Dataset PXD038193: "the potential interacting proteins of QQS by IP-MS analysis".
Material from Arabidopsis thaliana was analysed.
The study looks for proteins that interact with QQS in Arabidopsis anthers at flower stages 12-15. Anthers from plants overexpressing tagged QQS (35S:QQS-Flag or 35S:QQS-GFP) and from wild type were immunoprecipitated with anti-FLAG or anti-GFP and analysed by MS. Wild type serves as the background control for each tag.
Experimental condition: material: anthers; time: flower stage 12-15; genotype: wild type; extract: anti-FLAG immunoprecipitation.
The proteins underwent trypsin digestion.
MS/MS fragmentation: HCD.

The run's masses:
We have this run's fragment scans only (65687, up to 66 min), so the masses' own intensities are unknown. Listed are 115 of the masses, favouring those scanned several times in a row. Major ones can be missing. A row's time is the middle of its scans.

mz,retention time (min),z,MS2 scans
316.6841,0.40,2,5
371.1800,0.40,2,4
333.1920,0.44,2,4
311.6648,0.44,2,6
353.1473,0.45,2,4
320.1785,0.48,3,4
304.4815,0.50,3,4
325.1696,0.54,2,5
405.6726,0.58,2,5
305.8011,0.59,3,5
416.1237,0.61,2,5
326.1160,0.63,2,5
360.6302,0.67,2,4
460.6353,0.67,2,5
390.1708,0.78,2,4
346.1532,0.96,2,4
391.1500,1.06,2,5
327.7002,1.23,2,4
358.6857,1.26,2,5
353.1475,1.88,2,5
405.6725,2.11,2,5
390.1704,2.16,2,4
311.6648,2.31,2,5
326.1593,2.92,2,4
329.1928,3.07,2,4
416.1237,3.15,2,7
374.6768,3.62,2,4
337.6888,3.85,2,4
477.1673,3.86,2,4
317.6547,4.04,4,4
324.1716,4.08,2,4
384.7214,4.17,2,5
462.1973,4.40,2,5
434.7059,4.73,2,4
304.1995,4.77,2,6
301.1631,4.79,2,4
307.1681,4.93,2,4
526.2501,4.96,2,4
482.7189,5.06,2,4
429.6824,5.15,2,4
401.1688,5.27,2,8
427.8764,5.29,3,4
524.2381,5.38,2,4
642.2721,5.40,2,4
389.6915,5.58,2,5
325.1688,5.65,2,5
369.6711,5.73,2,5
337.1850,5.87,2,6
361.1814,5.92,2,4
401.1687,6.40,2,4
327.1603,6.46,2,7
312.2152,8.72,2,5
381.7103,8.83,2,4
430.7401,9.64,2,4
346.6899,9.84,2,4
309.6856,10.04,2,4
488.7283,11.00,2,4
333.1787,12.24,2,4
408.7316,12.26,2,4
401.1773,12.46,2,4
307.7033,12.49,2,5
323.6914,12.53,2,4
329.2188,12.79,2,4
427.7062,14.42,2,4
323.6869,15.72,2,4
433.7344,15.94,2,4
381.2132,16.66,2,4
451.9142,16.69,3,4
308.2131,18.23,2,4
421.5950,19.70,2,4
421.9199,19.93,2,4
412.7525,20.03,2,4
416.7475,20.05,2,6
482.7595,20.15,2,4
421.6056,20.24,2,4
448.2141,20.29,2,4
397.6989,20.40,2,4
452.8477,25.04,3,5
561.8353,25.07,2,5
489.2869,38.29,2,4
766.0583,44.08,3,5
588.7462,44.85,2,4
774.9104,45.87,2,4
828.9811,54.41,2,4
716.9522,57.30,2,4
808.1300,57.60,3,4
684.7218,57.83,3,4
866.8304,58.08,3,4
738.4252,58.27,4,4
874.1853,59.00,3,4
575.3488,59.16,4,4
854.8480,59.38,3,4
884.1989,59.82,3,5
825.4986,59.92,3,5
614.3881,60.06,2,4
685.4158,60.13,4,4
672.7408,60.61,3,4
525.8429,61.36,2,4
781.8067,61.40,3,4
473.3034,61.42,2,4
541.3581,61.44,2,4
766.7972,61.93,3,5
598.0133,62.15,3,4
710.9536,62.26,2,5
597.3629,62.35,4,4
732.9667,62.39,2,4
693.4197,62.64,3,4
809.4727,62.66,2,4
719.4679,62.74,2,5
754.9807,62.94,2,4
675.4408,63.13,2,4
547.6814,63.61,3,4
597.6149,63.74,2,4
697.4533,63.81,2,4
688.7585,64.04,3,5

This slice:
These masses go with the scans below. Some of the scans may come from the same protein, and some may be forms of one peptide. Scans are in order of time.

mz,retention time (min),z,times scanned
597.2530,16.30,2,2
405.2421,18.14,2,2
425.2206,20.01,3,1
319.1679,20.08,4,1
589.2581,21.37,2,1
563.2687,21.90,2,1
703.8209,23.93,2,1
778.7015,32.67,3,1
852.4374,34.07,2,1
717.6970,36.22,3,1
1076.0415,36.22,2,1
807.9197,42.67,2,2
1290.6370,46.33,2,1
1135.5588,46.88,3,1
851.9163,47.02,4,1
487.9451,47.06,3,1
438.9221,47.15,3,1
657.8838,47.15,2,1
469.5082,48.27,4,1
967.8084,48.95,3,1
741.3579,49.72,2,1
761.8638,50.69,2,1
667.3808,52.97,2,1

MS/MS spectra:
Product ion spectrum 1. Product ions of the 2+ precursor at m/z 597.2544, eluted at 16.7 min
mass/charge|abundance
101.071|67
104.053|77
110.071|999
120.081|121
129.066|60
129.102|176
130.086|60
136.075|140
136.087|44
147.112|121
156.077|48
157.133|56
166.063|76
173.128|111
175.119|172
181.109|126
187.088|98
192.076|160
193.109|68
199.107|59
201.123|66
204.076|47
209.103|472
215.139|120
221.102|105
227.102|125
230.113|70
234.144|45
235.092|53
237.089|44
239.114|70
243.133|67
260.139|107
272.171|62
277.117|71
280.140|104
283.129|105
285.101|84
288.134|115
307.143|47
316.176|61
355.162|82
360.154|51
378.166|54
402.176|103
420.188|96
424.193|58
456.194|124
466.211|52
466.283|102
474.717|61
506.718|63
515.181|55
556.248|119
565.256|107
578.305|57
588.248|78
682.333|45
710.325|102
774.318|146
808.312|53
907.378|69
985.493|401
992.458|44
Peptide call: HM[Oxidation]EGFGVHTY
Estimated confidence: 0.35
Peak identities:
283.129 y2 +TY
420.188 y3 +H
285.101 b2 +HM[Oxidation]
774.318 b7
456.194 b8++ +H
506.718 b9++ +T
402.176 y3-H2O
221.102 b2-CH4SO
710.325 b7-CH4SO
565.256 precursor-CH4SO++
588.248 precursor-H2O++
104.053 imm. M
110.071 imm. H
120.081 imm. F
136.075 imm. Y

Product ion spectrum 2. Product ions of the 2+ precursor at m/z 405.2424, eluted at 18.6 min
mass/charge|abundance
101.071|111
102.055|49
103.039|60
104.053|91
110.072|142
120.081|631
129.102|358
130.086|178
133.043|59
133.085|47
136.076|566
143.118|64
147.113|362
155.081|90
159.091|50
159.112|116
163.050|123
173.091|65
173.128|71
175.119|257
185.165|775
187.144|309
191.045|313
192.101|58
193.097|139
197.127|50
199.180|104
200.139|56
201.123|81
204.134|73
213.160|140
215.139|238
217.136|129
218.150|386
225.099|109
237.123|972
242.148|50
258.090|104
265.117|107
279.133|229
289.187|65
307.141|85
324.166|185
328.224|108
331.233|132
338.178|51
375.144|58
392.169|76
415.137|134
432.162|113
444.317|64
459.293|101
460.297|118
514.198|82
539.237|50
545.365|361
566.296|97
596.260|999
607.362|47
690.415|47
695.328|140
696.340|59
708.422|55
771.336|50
Peptide call: TYTLIAK
Estimated confidence: 0.99
Peak identities:
147.113 y1 +K
218.150 y2 +A
331.233 y3 +I
444.317 y4 +L
545.365 y5 +T
708.422 y6 +Y
265.117 b2 +TY
129.102 y1-H2O
130.086 y1-NH3
200.139 y2-H2O
201.123 y2-NH3
690.415 y6-H2O
237.123 a2
328.224 int TLI
136.076 imm. Y

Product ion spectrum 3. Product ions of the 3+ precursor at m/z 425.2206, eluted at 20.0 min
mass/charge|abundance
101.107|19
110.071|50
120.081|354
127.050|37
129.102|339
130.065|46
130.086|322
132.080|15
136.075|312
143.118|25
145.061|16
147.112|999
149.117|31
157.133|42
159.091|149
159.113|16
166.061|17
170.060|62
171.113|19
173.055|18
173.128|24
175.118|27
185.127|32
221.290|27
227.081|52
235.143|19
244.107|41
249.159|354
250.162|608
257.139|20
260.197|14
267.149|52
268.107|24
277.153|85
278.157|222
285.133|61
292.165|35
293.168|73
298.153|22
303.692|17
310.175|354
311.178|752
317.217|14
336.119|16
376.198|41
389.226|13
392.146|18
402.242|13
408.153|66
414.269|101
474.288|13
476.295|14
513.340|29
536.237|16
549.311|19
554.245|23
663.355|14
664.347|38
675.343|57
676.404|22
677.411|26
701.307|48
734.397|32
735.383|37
Peptide call: FHWKPTC[Carbamidomethyl]GIK
Estimated confidence: 0.95
Peak identities:
147.112 y1 +K
260.197 y2 +I
317.217 y3 +G
159.113 y3++
675.343 y6 +PTC[Carbamidomethyl]
376.198 y9+++ +HWK
285.133 b2 +FH
129.102 y1-H2O
130.086 y1-NH3
257.139 a2
101.107 imm. K
110.071 imm. H
120.081 imm. F
159.091 imm. W

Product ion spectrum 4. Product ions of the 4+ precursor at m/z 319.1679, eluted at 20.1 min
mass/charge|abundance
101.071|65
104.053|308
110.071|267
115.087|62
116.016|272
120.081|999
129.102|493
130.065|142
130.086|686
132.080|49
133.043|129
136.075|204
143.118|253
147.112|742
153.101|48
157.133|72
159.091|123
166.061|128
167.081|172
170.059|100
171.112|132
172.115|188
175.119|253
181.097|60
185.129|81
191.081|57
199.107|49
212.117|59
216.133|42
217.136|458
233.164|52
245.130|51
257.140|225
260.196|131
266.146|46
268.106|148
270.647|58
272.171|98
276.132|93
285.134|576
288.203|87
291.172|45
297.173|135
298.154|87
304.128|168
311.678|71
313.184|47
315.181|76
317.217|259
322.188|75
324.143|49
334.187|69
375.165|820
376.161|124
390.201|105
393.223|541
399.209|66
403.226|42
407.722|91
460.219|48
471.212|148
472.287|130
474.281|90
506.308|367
The same neutral mass as scan 3, at another charge and at about the same time. Shared peaks include scan 3's b2, y1, y2 and y3.
Peptide call: FHWKPTC[Carbamidomethyl]GIK
Estimated confidence: 0.99
Peak identities:
147.112 y1 +K
260.196 y2 +I
317.217 y3 +G
285.134 b2 +FH
471.212 b3 +W
399.209 b6++ +KPT
129.102 y1-H2O
130.086 y1-NH3
460.219 y4-NH3
393.223 y7-H2O++
390.201 b6-H2O++
257.140 a2
143.118 int GI-CO
171.112 int GI
181.097 int PT-H2O
199.107 int PT
315.181 int WK
324.143 int HW
110.071 imm. H
120.081 imm. F
133.043 imm. C(cam)
159.091 imm. W

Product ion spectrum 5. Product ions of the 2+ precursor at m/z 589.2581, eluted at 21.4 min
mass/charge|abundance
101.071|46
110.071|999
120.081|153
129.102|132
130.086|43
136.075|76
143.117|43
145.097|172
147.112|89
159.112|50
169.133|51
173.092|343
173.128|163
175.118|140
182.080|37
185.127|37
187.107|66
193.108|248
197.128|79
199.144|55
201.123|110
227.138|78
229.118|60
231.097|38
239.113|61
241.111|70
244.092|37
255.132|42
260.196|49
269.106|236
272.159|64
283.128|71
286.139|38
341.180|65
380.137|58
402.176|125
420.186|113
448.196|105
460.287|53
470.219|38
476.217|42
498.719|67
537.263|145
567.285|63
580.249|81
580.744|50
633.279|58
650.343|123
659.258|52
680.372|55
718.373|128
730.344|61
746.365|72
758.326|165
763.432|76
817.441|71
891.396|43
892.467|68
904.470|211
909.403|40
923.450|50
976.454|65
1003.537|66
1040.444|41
Peptide call: HMEGFGVHTY
Estimated confidence: 0.99
Peak identities:
182.080 y1 +Y
283.128 y2 +T
420.186 y3 +H
909.403 y8
1040.444 y9 +M
269.106 b2 +HM
659.258 b6
758.326 b7 +V
448.196 b8++ +H
498.719 b9++ +T
402.176 y3-H2O
891.396 y8-H2O
380.137 b3-H2O
241.111 a2
580.249 precursor-H2O++
580.744 precursor-NH3++
239.113 int HT
110.071 imm. H
120.081 imm. F
136.075 imm. Y

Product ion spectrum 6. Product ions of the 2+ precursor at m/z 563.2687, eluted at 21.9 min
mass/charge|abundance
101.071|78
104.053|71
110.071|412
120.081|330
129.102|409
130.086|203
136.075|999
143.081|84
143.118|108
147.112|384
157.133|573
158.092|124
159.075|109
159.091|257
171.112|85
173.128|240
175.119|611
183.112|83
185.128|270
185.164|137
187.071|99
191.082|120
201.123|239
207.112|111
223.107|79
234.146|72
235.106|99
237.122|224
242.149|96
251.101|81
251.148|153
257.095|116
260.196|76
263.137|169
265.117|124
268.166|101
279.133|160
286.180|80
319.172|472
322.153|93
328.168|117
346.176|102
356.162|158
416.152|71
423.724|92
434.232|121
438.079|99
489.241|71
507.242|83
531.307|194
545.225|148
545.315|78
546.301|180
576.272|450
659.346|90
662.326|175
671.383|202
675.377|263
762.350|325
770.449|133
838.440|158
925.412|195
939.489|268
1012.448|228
Peptide call: ISYWSQADR
Estimated confidence: 0.99
Peak identities:
175.119 y1 +R
489.241 y4 +QAD
576.272 y5 +S
762.350 y6 +W
925.412 y7 +Y
1012.448 y8 +S
201.123 b2 +IS
158.092 y1-NH3
183.112 b2-H2O
346.176 b3-H2O
173.128 a2
101.071 imm. Q
136.075 imm. Y
159.091 imm. W

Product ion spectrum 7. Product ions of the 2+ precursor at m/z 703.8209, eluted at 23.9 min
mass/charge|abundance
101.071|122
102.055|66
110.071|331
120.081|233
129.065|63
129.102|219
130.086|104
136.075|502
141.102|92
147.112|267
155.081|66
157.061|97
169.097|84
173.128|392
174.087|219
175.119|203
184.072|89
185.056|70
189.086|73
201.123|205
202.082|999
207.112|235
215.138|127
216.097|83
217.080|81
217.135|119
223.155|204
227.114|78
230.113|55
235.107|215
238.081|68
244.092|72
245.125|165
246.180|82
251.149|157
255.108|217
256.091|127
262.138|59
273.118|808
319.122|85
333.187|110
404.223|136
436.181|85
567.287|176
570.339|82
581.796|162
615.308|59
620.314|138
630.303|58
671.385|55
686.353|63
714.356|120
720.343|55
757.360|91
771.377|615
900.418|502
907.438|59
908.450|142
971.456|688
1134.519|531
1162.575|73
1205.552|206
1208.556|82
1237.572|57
Peptide call: NSAYAEGFYAGTR
Estimated confidence: 0.99
Peak identities:
175.119 y1 +R
333.187 y3 +GT
404.223 y4 +A
567.287 y5 +Y
714.356 y6 +F
771.377 y7 +G
900.418 y8 +E
971.456 y9 +A
1134.519 y10 +Y
1205.552 y11 +A
202.082 b2 +NS
273.118 b3 +A
436.181 b4 +Y
184.072 b2-H2O
185.056 b2-NH3
255.108 b3-H2O
256.091 b3-NH3
174.087 a2
245.125 a3
101.071 int AG-CO
129.065 int AG
207.112 int AY-CO
230.113 int AGT
235.107 int AY
102.055 imm. E
120.081 imm. F
136.075 imm. Y

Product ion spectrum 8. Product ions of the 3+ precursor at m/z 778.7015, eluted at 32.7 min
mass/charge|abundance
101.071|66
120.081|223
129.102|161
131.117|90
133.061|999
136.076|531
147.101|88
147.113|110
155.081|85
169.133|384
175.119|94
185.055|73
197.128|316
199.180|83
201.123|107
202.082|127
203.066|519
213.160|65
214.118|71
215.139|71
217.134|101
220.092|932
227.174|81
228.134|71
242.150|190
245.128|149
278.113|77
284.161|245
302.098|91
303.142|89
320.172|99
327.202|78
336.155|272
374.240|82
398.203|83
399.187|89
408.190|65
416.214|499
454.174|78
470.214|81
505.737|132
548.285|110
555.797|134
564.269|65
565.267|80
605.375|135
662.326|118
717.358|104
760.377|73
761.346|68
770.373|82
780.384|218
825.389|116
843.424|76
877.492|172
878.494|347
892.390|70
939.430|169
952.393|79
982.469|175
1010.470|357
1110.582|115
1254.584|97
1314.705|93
Peptide call: YRPSSAYNAPFYTTNGGAPVSN
Estimated confidence: 0.90
Peak identities:
133.061 y1 +N
220.092 y2 +S
416.214 y4 +PV
320.172 b2 +YR
662.326 b6
825.389 b7 +Y
939.430 b8 +N
1010.470 b9 +A
505.737 b9++
1254.584 b11 +PF
202.082 y2-H2O
203.066 y2-NH3
398.203 y4-H2O
399.187 y4-NH3
303.142 b2-NH3
982.469 a9
169.133 int PV-CO
197.128 int PV
217.134 int PF-CO
245.128 int PF
278.113 int YN
284.161 int PVS
408.190 int PFY
120.081 imm. F
136.076 imm. Y

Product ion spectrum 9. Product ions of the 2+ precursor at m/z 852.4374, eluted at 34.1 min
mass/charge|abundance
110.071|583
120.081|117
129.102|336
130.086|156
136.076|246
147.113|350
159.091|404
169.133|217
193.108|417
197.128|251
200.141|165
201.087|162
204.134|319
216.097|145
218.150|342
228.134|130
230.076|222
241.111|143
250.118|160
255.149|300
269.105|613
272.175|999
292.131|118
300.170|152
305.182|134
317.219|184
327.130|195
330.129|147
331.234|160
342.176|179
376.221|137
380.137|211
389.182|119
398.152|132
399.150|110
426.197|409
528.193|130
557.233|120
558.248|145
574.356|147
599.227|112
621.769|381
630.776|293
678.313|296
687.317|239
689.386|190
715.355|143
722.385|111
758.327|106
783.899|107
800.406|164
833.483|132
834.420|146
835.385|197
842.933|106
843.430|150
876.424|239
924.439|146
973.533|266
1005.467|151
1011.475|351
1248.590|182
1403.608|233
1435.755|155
Compared with scan 5, the neutral mass is about 526.36 Da heavier. The peaks in common include scan 5's b2 and b7. Moved by the same mass: that scan's y8 to 1435.755 (y13 here).
Peptide call: HMEGFGVHTYTLIAK
Estimated confidence: 0.99
Peak identities:
147.113 y1 +K
218.150 y2 +A
331.234 y3 +I
1435.755 y13
783.899 y14++ +M
269.105 b2 +HM
398.152 b3 +E
758.327 b7
630.776 b11++
687.317 b12++ +L
129.102 y1-H2O
130.086 y1-NH3
200.141 y2-H2O
380.137 b3-H2O
621.769 b11-H2O++
678.313 b12-H2O++
241.111 a2
843.430 precursor-H2O++
110.071 imm. H
120.081 imm. F
136.076 imm. Y

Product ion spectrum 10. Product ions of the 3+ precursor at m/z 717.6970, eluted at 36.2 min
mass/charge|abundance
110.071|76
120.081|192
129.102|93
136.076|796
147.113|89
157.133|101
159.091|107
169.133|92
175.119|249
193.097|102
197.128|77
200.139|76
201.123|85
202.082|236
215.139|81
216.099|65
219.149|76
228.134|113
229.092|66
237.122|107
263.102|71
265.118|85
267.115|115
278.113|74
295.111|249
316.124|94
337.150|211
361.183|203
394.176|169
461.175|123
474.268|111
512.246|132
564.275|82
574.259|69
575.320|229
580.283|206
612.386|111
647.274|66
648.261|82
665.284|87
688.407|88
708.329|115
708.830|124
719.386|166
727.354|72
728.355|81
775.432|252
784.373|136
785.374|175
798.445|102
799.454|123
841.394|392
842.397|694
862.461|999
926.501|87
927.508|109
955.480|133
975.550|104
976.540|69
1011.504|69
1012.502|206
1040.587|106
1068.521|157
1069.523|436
Peptide call: YTTNGGAPVSNNISSLTIGER
Estimated confidence: 0.99
Peak identities:
175.119 y1 +R
361.183 y3 +GE
474.268 y4 +I
575.320 y5 +T
688.407 y6 +L
775.432 y7 +S
862.461 y8 +S
975.550 y9 +I
265.118 b2 +YT
665.284 b7
647.274 b7-H2O
648.261 b7-NH3
237.122 a2
229.092 int NGG
316.124 int SNN
512.246 int PVSNN
136.076 imm. Y

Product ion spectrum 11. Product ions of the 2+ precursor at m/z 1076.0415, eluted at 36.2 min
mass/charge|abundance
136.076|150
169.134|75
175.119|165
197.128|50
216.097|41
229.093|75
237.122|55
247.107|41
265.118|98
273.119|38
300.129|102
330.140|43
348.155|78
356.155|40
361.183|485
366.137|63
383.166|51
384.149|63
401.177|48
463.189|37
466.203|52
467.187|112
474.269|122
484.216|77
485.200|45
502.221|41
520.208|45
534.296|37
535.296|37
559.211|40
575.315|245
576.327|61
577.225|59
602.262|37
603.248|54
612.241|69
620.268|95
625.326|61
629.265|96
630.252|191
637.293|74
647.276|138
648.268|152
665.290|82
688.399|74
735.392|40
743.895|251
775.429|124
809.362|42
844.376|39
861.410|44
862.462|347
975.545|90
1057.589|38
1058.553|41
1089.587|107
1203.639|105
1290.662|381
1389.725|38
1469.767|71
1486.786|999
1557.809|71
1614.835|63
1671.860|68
Same neutral mass as scan 10, in a different charge state and at about the same time. Recurring here: that scan's y1, y3, y4, y5, y6, y7, y8 and y9.
Peptide call: YTTNGGAPVSNNISSLTIGER
Estimated confidence: 0.99
Peak identities:
175.119 y1 +R
361.183 y3 +GE
474.269 y4 +I
575.315 y5 +T
688.399 y6 +L
775.429 y7 +S
862.462 y8 +S
975.545 y9 +I
1089.587 y10 +N
1203.639 y11 +N
1290.662 y12 +S
1389.725 y13 +V
1486.786 y14 +P
743.895 y14++
1557.809 y15 +A
1614.835 y16 +G
1671.860 y17 +G
265.118 b2 +YT
665.290 b7
861.410 b9 +PV
1469.767 y14-NH3
247.107 b2-H2O
348.155 b3-H2O
520.208 b5-NH3
577.225 b6-NH3
647.276 b7-H2O
648.268 b7-NH3
844.376 b9-NH3
237.122 a2
637.293 a7
169.134 int PV-CO
197.128 int PV
216.097 int TN
229.093 int NN
273.119 int TNG
300.129 int NGGA
330.140 int TNGG
625.326 int PVSNNI
136.076 imm. Y

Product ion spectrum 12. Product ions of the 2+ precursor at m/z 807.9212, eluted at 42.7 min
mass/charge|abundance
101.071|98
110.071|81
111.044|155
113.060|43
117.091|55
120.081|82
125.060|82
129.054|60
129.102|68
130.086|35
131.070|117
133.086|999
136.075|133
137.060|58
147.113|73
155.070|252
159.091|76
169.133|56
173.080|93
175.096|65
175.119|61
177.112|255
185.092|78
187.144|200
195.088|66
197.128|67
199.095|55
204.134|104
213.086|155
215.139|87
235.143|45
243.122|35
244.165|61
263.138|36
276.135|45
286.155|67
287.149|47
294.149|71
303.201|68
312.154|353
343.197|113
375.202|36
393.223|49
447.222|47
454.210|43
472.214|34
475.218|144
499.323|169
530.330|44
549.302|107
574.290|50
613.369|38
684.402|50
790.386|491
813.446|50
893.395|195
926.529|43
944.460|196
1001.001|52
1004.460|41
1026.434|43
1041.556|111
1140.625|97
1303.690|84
Peptide call: DPVYVDLEANPVVGK
Estimated confidence: 0.99
Peak identities:
147.113 y1 +K
204.134 y2 +G
303.201 y3 +V
499.323 y5 +PV
613.369 y6 +N
684.402 y7 +A
813.446 y8 +E
926.529 y9 +L
1041.556 y10 +D
1140.625 y11 +V
1303.690 y12 +Y
213.086 b2 +DP
312.154 b3 +V
475.218 b4 +Y
574.290 b5 +V
129.102 y1-H2O
130.086 y1-NH3
185.092 a2
447.222 a4
136.075 imm. Y

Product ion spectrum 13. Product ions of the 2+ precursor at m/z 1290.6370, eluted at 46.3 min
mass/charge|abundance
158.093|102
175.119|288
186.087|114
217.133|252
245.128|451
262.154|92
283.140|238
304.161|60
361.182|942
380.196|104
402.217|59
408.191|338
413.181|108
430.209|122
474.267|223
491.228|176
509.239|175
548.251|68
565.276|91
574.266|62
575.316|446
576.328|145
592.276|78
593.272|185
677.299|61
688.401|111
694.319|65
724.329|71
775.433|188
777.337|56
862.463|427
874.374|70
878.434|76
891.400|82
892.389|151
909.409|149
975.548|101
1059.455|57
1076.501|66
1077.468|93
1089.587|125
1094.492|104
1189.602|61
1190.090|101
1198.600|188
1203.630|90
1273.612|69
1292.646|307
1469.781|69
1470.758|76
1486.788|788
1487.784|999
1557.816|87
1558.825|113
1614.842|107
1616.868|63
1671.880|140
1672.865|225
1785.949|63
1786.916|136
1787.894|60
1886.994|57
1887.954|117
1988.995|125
Against scan 10, the neutral mass is about 429.19 Da heavier. The peaks in common include that scan's y1, y3, y4, y5, y6, y7, y8 and y9. Moved by the same mass: scan 10's b2 to 694.319 (b6 here), b7 to 1094.492 (b11 here).
Peptide call: NAPFYTTNGGAPVSNNISSLTIGER
Estimated confidence: 0.99
Peak identities:
175.119 y1 +R
304.161 y2 +E
361.182 y3 +G
474.267 y4 +I
575.316 y5 +T
688.401 y6 +L
775.433 y7 +S
862.463 y8 +S
975.548 y9 +I
1089.587 y10 +N
1203.630 y11 +N
1486.788 y14 +PVS
1557.816 y15 +A
1614.842 y16 +G
1671.880 y17 +G
186.087 b2 +NA
283.140 b3 +P
430.209 b4 +F
593.272 b5 +Y
694.319 b6 +T
909.409 b8 +TN
1094.492 b11 +GGA
413.181 b4-NH3
677.299 b6-NH3
891.400 b8-H2O
892.389 b8-NH3
1077.468 b11-NH3
158.093 a2
565.276 a5
217.133 int PF-CO
245.128 int PF
408.191 int PFY
509.239 int PFYT
724.329 int PFYTTN
1487.784 y14 13C
1558.825 y15 13C

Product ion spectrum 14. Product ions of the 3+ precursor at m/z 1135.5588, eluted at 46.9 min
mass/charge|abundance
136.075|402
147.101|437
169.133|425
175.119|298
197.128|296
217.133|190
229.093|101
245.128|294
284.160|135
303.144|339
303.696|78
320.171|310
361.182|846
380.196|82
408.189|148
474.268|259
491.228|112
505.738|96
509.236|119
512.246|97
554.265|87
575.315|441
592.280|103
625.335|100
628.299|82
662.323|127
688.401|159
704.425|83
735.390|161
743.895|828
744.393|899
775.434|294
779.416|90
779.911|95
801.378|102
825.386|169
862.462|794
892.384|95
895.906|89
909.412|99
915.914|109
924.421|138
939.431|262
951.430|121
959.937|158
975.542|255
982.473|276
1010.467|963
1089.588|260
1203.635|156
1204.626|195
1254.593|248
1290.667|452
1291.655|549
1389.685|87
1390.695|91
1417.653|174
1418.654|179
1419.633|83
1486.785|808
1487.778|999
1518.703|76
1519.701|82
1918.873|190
Compared with scan 13, this peptide measures about 824.40 Da heavier. Recurring here: scan 13's y5, y6, y7, y8, y9, y10, y11 and y14. Moved by the same mass: that scan's b2 to 1010.467 (b9 here), b4 to 1254.593 (b11 here), b5 to 1417.653 (b12 here), b6 to 1518.703 (b13 here), b11 to 1918.873 (b18 here).
Peptide call: YRPSSAYNAPFYTTNGGAPVSNNISSLTIGER
Estimated confidence: 0.99
Peak identities:
175.119 y1 +R
361.182 y3 +GE
474.268 y4 +I
575.315 y5 +T
688.401 y6 +L
775.434 y7 +S
862.462 y8 +S
975.542 y9 +I
1089.588 y10 +N
1203.635 y11 +N
1290.667 y12 +S
1486.785 y14 +PV
743.895 y14++
779.416 y15++ +A
320.171 b2 +YR
662.323 b6
825.386 b7 +Y
939.431 b8 +N
1010.467 b9 +A
505.738 b9++
554.265 b10++ +P
1254.593 b11 +F
1417.653 b12 +Y
1518.703 b13 +T
895.906 b16++ +TNG
924.421 b17++ +G
1918.873 b18 +A
959.937 b18++
735.390 y14-NH3++
303.144 b2-NH3
801.378 b14-H2O++
915.914 b17-NH3++
951.430 b18-NH3++
982.473 a9
169.133 int PV-CO
197.128 int PV
217.133 int PF-CO
229.093 int NN
245.128 int PF
284.160 int PVS
408.189 int PFY
509.236 int PFYT
512.246 int PVSNN
136.075 imm. Y
744.393 y14++ 13C
779.911 y15++ 13C
1418.654 b12 13C
1487.778 y14 13C
1519.701 b13 13C

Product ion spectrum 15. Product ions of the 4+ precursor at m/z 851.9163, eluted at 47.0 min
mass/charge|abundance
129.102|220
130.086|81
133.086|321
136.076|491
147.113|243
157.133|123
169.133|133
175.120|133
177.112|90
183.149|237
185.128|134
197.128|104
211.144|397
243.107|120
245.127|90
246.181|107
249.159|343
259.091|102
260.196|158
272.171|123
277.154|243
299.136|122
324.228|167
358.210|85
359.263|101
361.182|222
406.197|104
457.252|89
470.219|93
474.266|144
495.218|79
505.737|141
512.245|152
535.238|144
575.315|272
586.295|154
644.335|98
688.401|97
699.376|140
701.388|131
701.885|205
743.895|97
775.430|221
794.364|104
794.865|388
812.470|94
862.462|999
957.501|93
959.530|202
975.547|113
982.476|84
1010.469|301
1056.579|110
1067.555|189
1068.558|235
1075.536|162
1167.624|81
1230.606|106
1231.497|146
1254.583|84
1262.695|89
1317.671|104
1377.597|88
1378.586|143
The same neutral mass as scan 14, in a different charge state and at about the same time. Recurring here: scan 14's y3, y4, y5, y6, y7, y8, y9 and y14++.
Peptide call: YRPSSAYNAPFYTTNGGAPVSNNISSLTIGER
Estimated confidence: 0.90
Peak identities:
175.120 y1 +R
361.182 y3 +GE
474.266 y4 +I
575.315 y5 +T
688.401 y6 +L
775.430 y7 +S
862.462 y8 +S
975.547 y9 +I
743.895 y14++
470.219 b8++
1010.469 b9 +A
505.737 b9++
1254.583 b11 +PF
982.476 a9
512.245 int PVSNN
136.076 imm. Y

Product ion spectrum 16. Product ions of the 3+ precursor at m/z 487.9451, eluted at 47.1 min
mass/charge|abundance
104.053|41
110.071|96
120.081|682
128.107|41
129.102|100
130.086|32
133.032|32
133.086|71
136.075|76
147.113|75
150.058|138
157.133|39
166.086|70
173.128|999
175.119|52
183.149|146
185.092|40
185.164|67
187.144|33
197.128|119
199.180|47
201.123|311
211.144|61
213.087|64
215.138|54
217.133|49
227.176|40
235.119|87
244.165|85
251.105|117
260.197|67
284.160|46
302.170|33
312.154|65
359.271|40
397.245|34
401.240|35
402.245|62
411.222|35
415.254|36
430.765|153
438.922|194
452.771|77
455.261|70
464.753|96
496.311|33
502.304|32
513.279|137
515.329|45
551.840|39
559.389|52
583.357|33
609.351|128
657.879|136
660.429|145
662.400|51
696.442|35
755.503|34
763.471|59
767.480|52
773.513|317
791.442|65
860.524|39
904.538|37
Peptide call: FPDVVHALKPNPK
Estimated confidence: 0.99
Peak identities:
147.113 y1 +K
244.165 y2 +P
455.261 y4 +PN
583.357 y5 +K
696.442 y6 +L
767.480 y7 +A
904.538 y8 +H
452.771 y8++
502.304 y9++ +V
551.840 y10++ +V
609.351 y11++ +D
657.879 y12++ +P
438.922 y12+++
129.102 y1-H2O
130.086 y1-NH3
217.133 a2
312.154 int PDV
411.222 int PDVV
110.071 imm. H
120.081 imm. F

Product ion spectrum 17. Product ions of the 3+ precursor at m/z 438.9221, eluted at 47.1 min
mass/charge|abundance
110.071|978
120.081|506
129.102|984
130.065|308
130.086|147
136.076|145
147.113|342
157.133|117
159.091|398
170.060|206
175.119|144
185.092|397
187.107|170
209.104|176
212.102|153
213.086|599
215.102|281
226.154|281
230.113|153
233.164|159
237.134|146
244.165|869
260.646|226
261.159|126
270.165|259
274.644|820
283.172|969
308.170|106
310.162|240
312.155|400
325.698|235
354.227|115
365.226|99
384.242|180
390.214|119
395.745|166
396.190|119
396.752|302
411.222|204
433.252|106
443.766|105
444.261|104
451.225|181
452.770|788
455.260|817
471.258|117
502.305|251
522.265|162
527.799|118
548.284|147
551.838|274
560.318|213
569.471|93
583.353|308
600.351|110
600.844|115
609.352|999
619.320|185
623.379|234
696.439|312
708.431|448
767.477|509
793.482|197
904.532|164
Compared with scan 16, this peptide measures about 147.07 Da lighter. Shared peaks include scan 16's y5, y6, y7, y8, y8++, y9++, y10++ and y11++.
Peptide call: PDVVHALKPNPK
Estimated confidence: 0.99
Peak identities:
147.113 y1 +K
244.165 y2 +P
455.260 y4 +PN
583.353 y5 +K
696.439 y6 +L
767.477 y7 +A
384.242 y7++
904.532 y8 +H
452.770 y8++
502.305 y9++ +V
551.838 y10++ +V
609.352 y11++ +D
213.086 b2 +PD
312.155 b3 +V
411.222 b4 +V
548.284 b5 +H
274.644 b5++
619.320 b6 +A
310.162 b6++
129.102 y1-H2O
130.086 y1-NH3
226.154 y2-H2O
444.261 y8-NH3++
600.351 y11-H2O++
600.844 y11-NH3++
185.092 a2
187.107 int DV-CO
209.104 int HA
212.102 int PN
215.102 int DV
237.134 int VH
308.170 int VHA
451.225 int DVVH
110.071 imm. H

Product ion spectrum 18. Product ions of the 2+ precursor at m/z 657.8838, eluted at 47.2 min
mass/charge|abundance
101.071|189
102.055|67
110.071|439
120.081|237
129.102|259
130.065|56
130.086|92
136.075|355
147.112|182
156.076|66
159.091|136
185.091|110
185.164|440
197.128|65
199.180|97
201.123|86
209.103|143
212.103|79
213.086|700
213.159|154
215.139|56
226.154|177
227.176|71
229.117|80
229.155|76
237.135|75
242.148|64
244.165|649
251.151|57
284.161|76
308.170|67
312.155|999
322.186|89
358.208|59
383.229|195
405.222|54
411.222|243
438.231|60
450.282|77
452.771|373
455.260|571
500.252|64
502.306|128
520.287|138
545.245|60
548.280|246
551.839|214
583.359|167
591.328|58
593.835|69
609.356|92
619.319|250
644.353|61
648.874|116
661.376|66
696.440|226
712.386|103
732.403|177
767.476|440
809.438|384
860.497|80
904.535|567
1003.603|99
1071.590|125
The same neutral mass as scan 17, at another charge and at about the same time. The peaks in common include that scan's y5, y6, y7, y8, y8++, y9++, y10++ and y11++.
Peptide call: PDVVHALKPNPK
Estimated confidence: 0.99
Peak identities:
147.112 y1 +K
244.165 y2 +P
358.208 y3 +N
455.260 y4 +P
583.359 y5 +K
696.440 y6 +L
767.476 y7 +A
904.535 y8 +H
452.771 y8++
1003.603 y9 +V
502.306 y9++
551.839 y10++ +V
609.356 y11++ +D
213.086 b2 +PD
312.155 b3 +V
411.222 b4 +V
548.280 b5 +H
619.319 b6 +A
732.403 b7 +L
860.497 b8 +K
1071.590 b10 +PN
129.102 y1-H2O
130.086 y1-NH3
226.154 y2-H2O
438.231 y4-NH3
185.091 a2
284.161 a3
383.229 a4
520.287 a5
591.328 a6
648.874 precursor-H2O++
209.103 int HA
212.103 int PN
237.135 int VH
308.170 int VHA
322.186 int HAL
450.282 int HALK
110.071 imm. H

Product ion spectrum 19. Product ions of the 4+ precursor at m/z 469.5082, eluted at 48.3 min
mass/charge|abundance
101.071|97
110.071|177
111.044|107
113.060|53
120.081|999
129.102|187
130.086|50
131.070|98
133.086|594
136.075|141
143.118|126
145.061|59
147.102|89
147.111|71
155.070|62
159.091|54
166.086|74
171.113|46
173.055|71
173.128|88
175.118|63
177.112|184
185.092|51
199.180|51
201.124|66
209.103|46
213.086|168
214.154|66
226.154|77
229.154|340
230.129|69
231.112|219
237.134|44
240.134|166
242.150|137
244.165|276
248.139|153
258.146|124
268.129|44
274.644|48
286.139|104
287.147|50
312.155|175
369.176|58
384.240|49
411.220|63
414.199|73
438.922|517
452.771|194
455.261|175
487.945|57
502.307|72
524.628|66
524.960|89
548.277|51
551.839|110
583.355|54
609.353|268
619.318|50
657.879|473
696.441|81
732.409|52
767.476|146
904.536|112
Compared with scan 16, the neutral mass is about 413.19 Da heavier. Shared peaks include scan 16's y7, y8, y8++, y9++, y10++, y11++, y12++ and y12+++.
Peptide call: DGIQFPDVVHALKPNPK
Estimated confidence: 0.99
Peak identities:
147.111 y1 +K
244.165 y2 +P
455.261 y4 +PN
583.355 y5 +K
696.441 y6 +L
767.476 y7 +A
384.240 y7++
904.536 y8 +H
452.771 y8++
502.307 y9++ +V
551.839 y10++ +V
609.353 y11++ +D
657.879 y12++ +P
438.922 y12+++
487.945 y13+++ +F
173.055 b2 +DG
286.139 b3 +I
414.199 b4 +Q
129.102 y1-H2O
130.086 y1-NH3
226.154 y2-H2O
268.129 b3-H2O
145.061 a2
258.146 a3
143.118 int GI-CO
171.113 int GI
185.092 int PD-CO
209.103 int HA
213.086 int PD
214.154 int IQ-CO
237.134 int VH
242.150 int IQ
312.155 int PDV
411.220 int PDVV
619.318 int PDVVHA
101.071 imm. Q
110.071 imm. H
120.081 imm. F

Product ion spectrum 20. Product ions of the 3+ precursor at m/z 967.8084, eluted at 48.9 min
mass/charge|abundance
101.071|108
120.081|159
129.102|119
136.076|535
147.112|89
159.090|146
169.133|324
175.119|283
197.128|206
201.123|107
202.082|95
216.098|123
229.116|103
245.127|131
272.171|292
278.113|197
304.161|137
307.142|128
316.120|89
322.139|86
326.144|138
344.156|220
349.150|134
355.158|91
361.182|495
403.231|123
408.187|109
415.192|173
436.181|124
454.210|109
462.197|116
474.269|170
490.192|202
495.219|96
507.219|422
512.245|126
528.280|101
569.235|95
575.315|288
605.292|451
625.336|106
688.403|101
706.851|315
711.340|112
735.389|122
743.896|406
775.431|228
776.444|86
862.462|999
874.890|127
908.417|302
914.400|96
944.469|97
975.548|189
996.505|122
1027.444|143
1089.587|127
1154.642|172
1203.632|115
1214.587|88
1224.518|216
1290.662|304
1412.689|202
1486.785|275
Compared with scan 13, this peptide measures about 321.14 Da heavier. Shared peaks include scan 13's y5, y6, y7, y8, y9, y10, y11 and y14. Shifted by that mass: that scan's b2 to 507.219 (b5 here), b5 to 914.400 (b8 here).
Peptide call: SAYNAPFYTTNGGAPVSNNISSLTIGER
Estimated confidence: 0.99
Peak identities:
175.119 y1 +R
304.161 y2 +E
361.182 y3 +G
474.269 y4 +I
575.315 y5 +T
688.403 y6 +L
775.431 y7 +S
862.462 y8 +S
975.548 y9 +I
1089.587 y10 +N
1203.632 y11 +N
1290.662 y12 +S
1486.785 y14 +PV
743.896 y14++
322.139 b3 +SAY
436.181 b4 +N
507.219 b5 +A
914.400 b8 +PFY
344.156 y3-NH3
735.389 y14-NH3++
490.192 b5-NH3
408.187 a4
169.133 int PV-CO
197.128 int PV
201.123 int IS
202.082 int SN
216.098 int TN
245.127 int PF
278.113 int YN
349.150 int AYN
415.192 int VSNN
512.245 int PVSNN
120.081 imm. F
136.076 imm. Y

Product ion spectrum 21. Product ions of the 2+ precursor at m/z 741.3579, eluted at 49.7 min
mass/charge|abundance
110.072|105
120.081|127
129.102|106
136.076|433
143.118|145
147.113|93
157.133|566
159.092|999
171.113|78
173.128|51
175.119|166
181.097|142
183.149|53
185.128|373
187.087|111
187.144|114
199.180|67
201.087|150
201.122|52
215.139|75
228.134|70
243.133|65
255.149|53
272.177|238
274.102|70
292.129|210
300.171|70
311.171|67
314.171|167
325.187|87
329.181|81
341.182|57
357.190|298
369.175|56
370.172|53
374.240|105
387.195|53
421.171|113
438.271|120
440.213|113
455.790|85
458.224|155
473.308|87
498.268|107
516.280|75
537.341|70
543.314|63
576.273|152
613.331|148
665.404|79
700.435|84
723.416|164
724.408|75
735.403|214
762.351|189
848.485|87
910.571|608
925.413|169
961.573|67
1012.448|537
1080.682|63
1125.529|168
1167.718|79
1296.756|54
Relative to scan 6, the neutral mass is about 356.18 Da heavier. Shared peaks include scan 6's y1, y5, y6, y7 and y8.
Peptide call: GIWISYWSQADR
Estimated confidence: 0.90
Peak identities:
175.119 y1 +R
576.273 y5
762.351 y6 +W
925.413 y7 +Y
1012.448 y8 +S
1125.529 y9 +I
171.113 b2 +GI
357.190 b3 +W
143.118 a2
136.076 imm. Y
159.092 imm. W
Apparently also in the isolation window: AIESGLPINLVQVK [z=2] - y1 147.113, b2 185.128, b3 314.171, y3 374.240, b5 458.224, y4 473.308, y6 700.435, y8 910.571, y10 1080.682, y12 1296.756

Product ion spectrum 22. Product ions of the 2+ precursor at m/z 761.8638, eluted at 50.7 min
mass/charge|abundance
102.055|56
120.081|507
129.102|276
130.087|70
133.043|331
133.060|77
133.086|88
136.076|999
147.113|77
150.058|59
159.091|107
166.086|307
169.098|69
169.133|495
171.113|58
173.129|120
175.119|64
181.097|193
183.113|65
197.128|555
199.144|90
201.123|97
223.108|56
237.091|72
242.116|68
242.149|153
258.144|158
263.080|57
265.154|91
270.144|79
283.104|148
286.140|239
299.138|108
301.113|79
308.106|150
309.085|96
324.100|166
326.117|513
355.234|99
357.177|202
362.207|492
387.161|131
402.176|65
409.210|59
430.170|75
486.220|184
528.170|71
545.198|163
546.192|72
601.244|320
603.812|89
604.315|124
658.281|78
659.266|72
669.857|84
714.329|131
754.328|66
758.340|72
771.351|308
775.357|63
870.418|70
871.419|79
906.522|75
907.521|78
Peptide call: EGNFDLVGNNTPVF
Estimated confidence: 0.90
Peak identities:
166.086 y1 +F
265.154 y2 +V
362.207 y3 +P
301.113 b3 +EGN
775.357 b7
283.104 b3-H2O
430.170 b4-H2O
545.198 b5-H2O
658.281 b6-H2O
659.266 b6-NH3
758.340 b7-NH3
102.055 a1
387.161 int GNNT
120.081 imm. F

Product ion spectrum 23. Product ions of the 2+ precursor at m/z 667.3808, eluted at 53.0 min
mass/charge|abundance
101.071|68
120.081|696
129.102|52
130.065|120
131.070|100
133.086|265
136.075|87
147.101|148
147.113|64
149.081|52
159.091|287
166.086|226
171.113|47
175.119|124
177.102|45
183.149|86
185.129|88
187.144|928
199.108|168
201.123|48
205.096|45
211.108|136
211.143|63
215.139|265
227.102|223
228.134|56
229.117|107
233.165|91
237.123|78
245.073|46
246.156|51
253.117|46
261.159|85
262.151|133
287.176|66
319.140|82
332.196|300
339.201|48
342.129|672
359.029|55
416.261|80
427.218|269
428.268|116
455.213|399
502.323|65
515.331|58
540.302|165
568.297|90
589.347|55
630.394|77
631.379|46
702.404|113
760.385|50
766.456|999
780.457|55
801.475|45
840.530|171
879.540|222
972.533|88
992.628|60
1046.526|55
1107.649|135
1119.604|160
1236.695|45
Peptide call: PEDILPLQPVGR
Estimated confidence: 0.99
Peak identities:
175.119 y1 +R
766.456 y7
879.540 y8 +L
992.628 y9 +I
1107.649 y10 +D
1236.695 y11 +E
227.102 b2 +PE
342.129 b3 +D
455.213 b4 +I
568.297 b5 +L
199.108 a2
427.218 a4
540.302 a5
339.201 int PLQ
101.071 imm. Q

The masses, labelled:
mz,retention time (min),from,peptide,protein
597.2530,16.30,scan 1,HM[Oxidation]EGFGVHTY (only a guess),"CAT3, if the peptide is right"
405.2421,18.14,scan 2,TYTLIAK,CAT3
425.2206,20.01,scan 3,FHWKPTC[Carbamidomethyl]GIK,CAT3 (or a close relative)
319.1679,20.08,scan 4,FHWKPTC[Carbamidomethyl]GIK,CAT3 (or a close relative)
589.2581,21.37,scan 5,HMEGFGVHTY,CAT3
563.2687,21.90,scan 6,ISYWSQADR,CAT3
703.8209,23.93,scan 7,NSAYAEGFYAGTR,hypothetical protein (A0A7G2DVQ6)
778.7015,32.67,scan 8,YRPSSAYNAPFYTTNGGAPVSN,CAT3
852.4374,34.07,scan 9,HMEGFGVHTYTLIAK,CAT3
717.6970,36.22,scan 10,YTTNGGAPVSNNISSLTIGER,CAT3
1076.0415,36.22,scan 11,YTTNGGAPVSNNISSLTIGER,CAT3
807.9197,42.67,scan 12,DPVYVDLEANPVVGK,hypothetical protein (A0A7G2DVQ6)
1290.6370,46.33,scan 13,NAPFYTTNGGAPVSNNISSLTIGER,CAT3
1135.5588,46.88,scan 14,YRPSSAYNAPFYTTNGGAPVSNNISSLTIGER,CAT3
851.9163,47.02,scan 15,YRPSSAYNAPFYTTNGGAPVSNNISSLTIGER,CAT3
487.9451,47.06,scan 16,FPDVVHALKPNPK,CAT3
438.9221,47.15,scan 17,PDVVHALKPNPK,CAT3
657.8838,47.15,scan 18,PDVVHALKPNPK,CAT3
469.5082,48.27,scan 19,DGIQFPDVVHALKPNPK,CAT3
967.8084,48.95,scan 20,SAYNAPFYTTNGGAPVSNNISSLTIGER,CAT3
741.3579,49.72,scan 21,GIWISYWSQADR,CAT3
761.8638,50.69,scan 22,EGNFDLVGNNTPVF,CAT3
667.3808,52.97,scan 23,PEDILPLQPVGR,CAT3 (or a close relative)

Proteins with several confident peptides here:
- Scans 2, 3, 4, 5, 6, 8, 9, 10, 11, 13, 14, 15, 16, 17, 18, 19, 20, 21, 22 and 23: 16 peptides of Catalase-3 (CAT3, Q42547). These scans cover residues 6-37, 130-143, 147-163, 201-215, 224-233, 294-305 and 465-476 of its 492 residues. 2 of the peptides could also come from a close relative. Scan 1 may belong here too.
- Scans 7 and 12: 2 peptides of hypothetical protein (AT9943_LOCUS3190, A0A7G2DVQ6). These scans cover residues 171-185 and 302-314 of its 320 residues.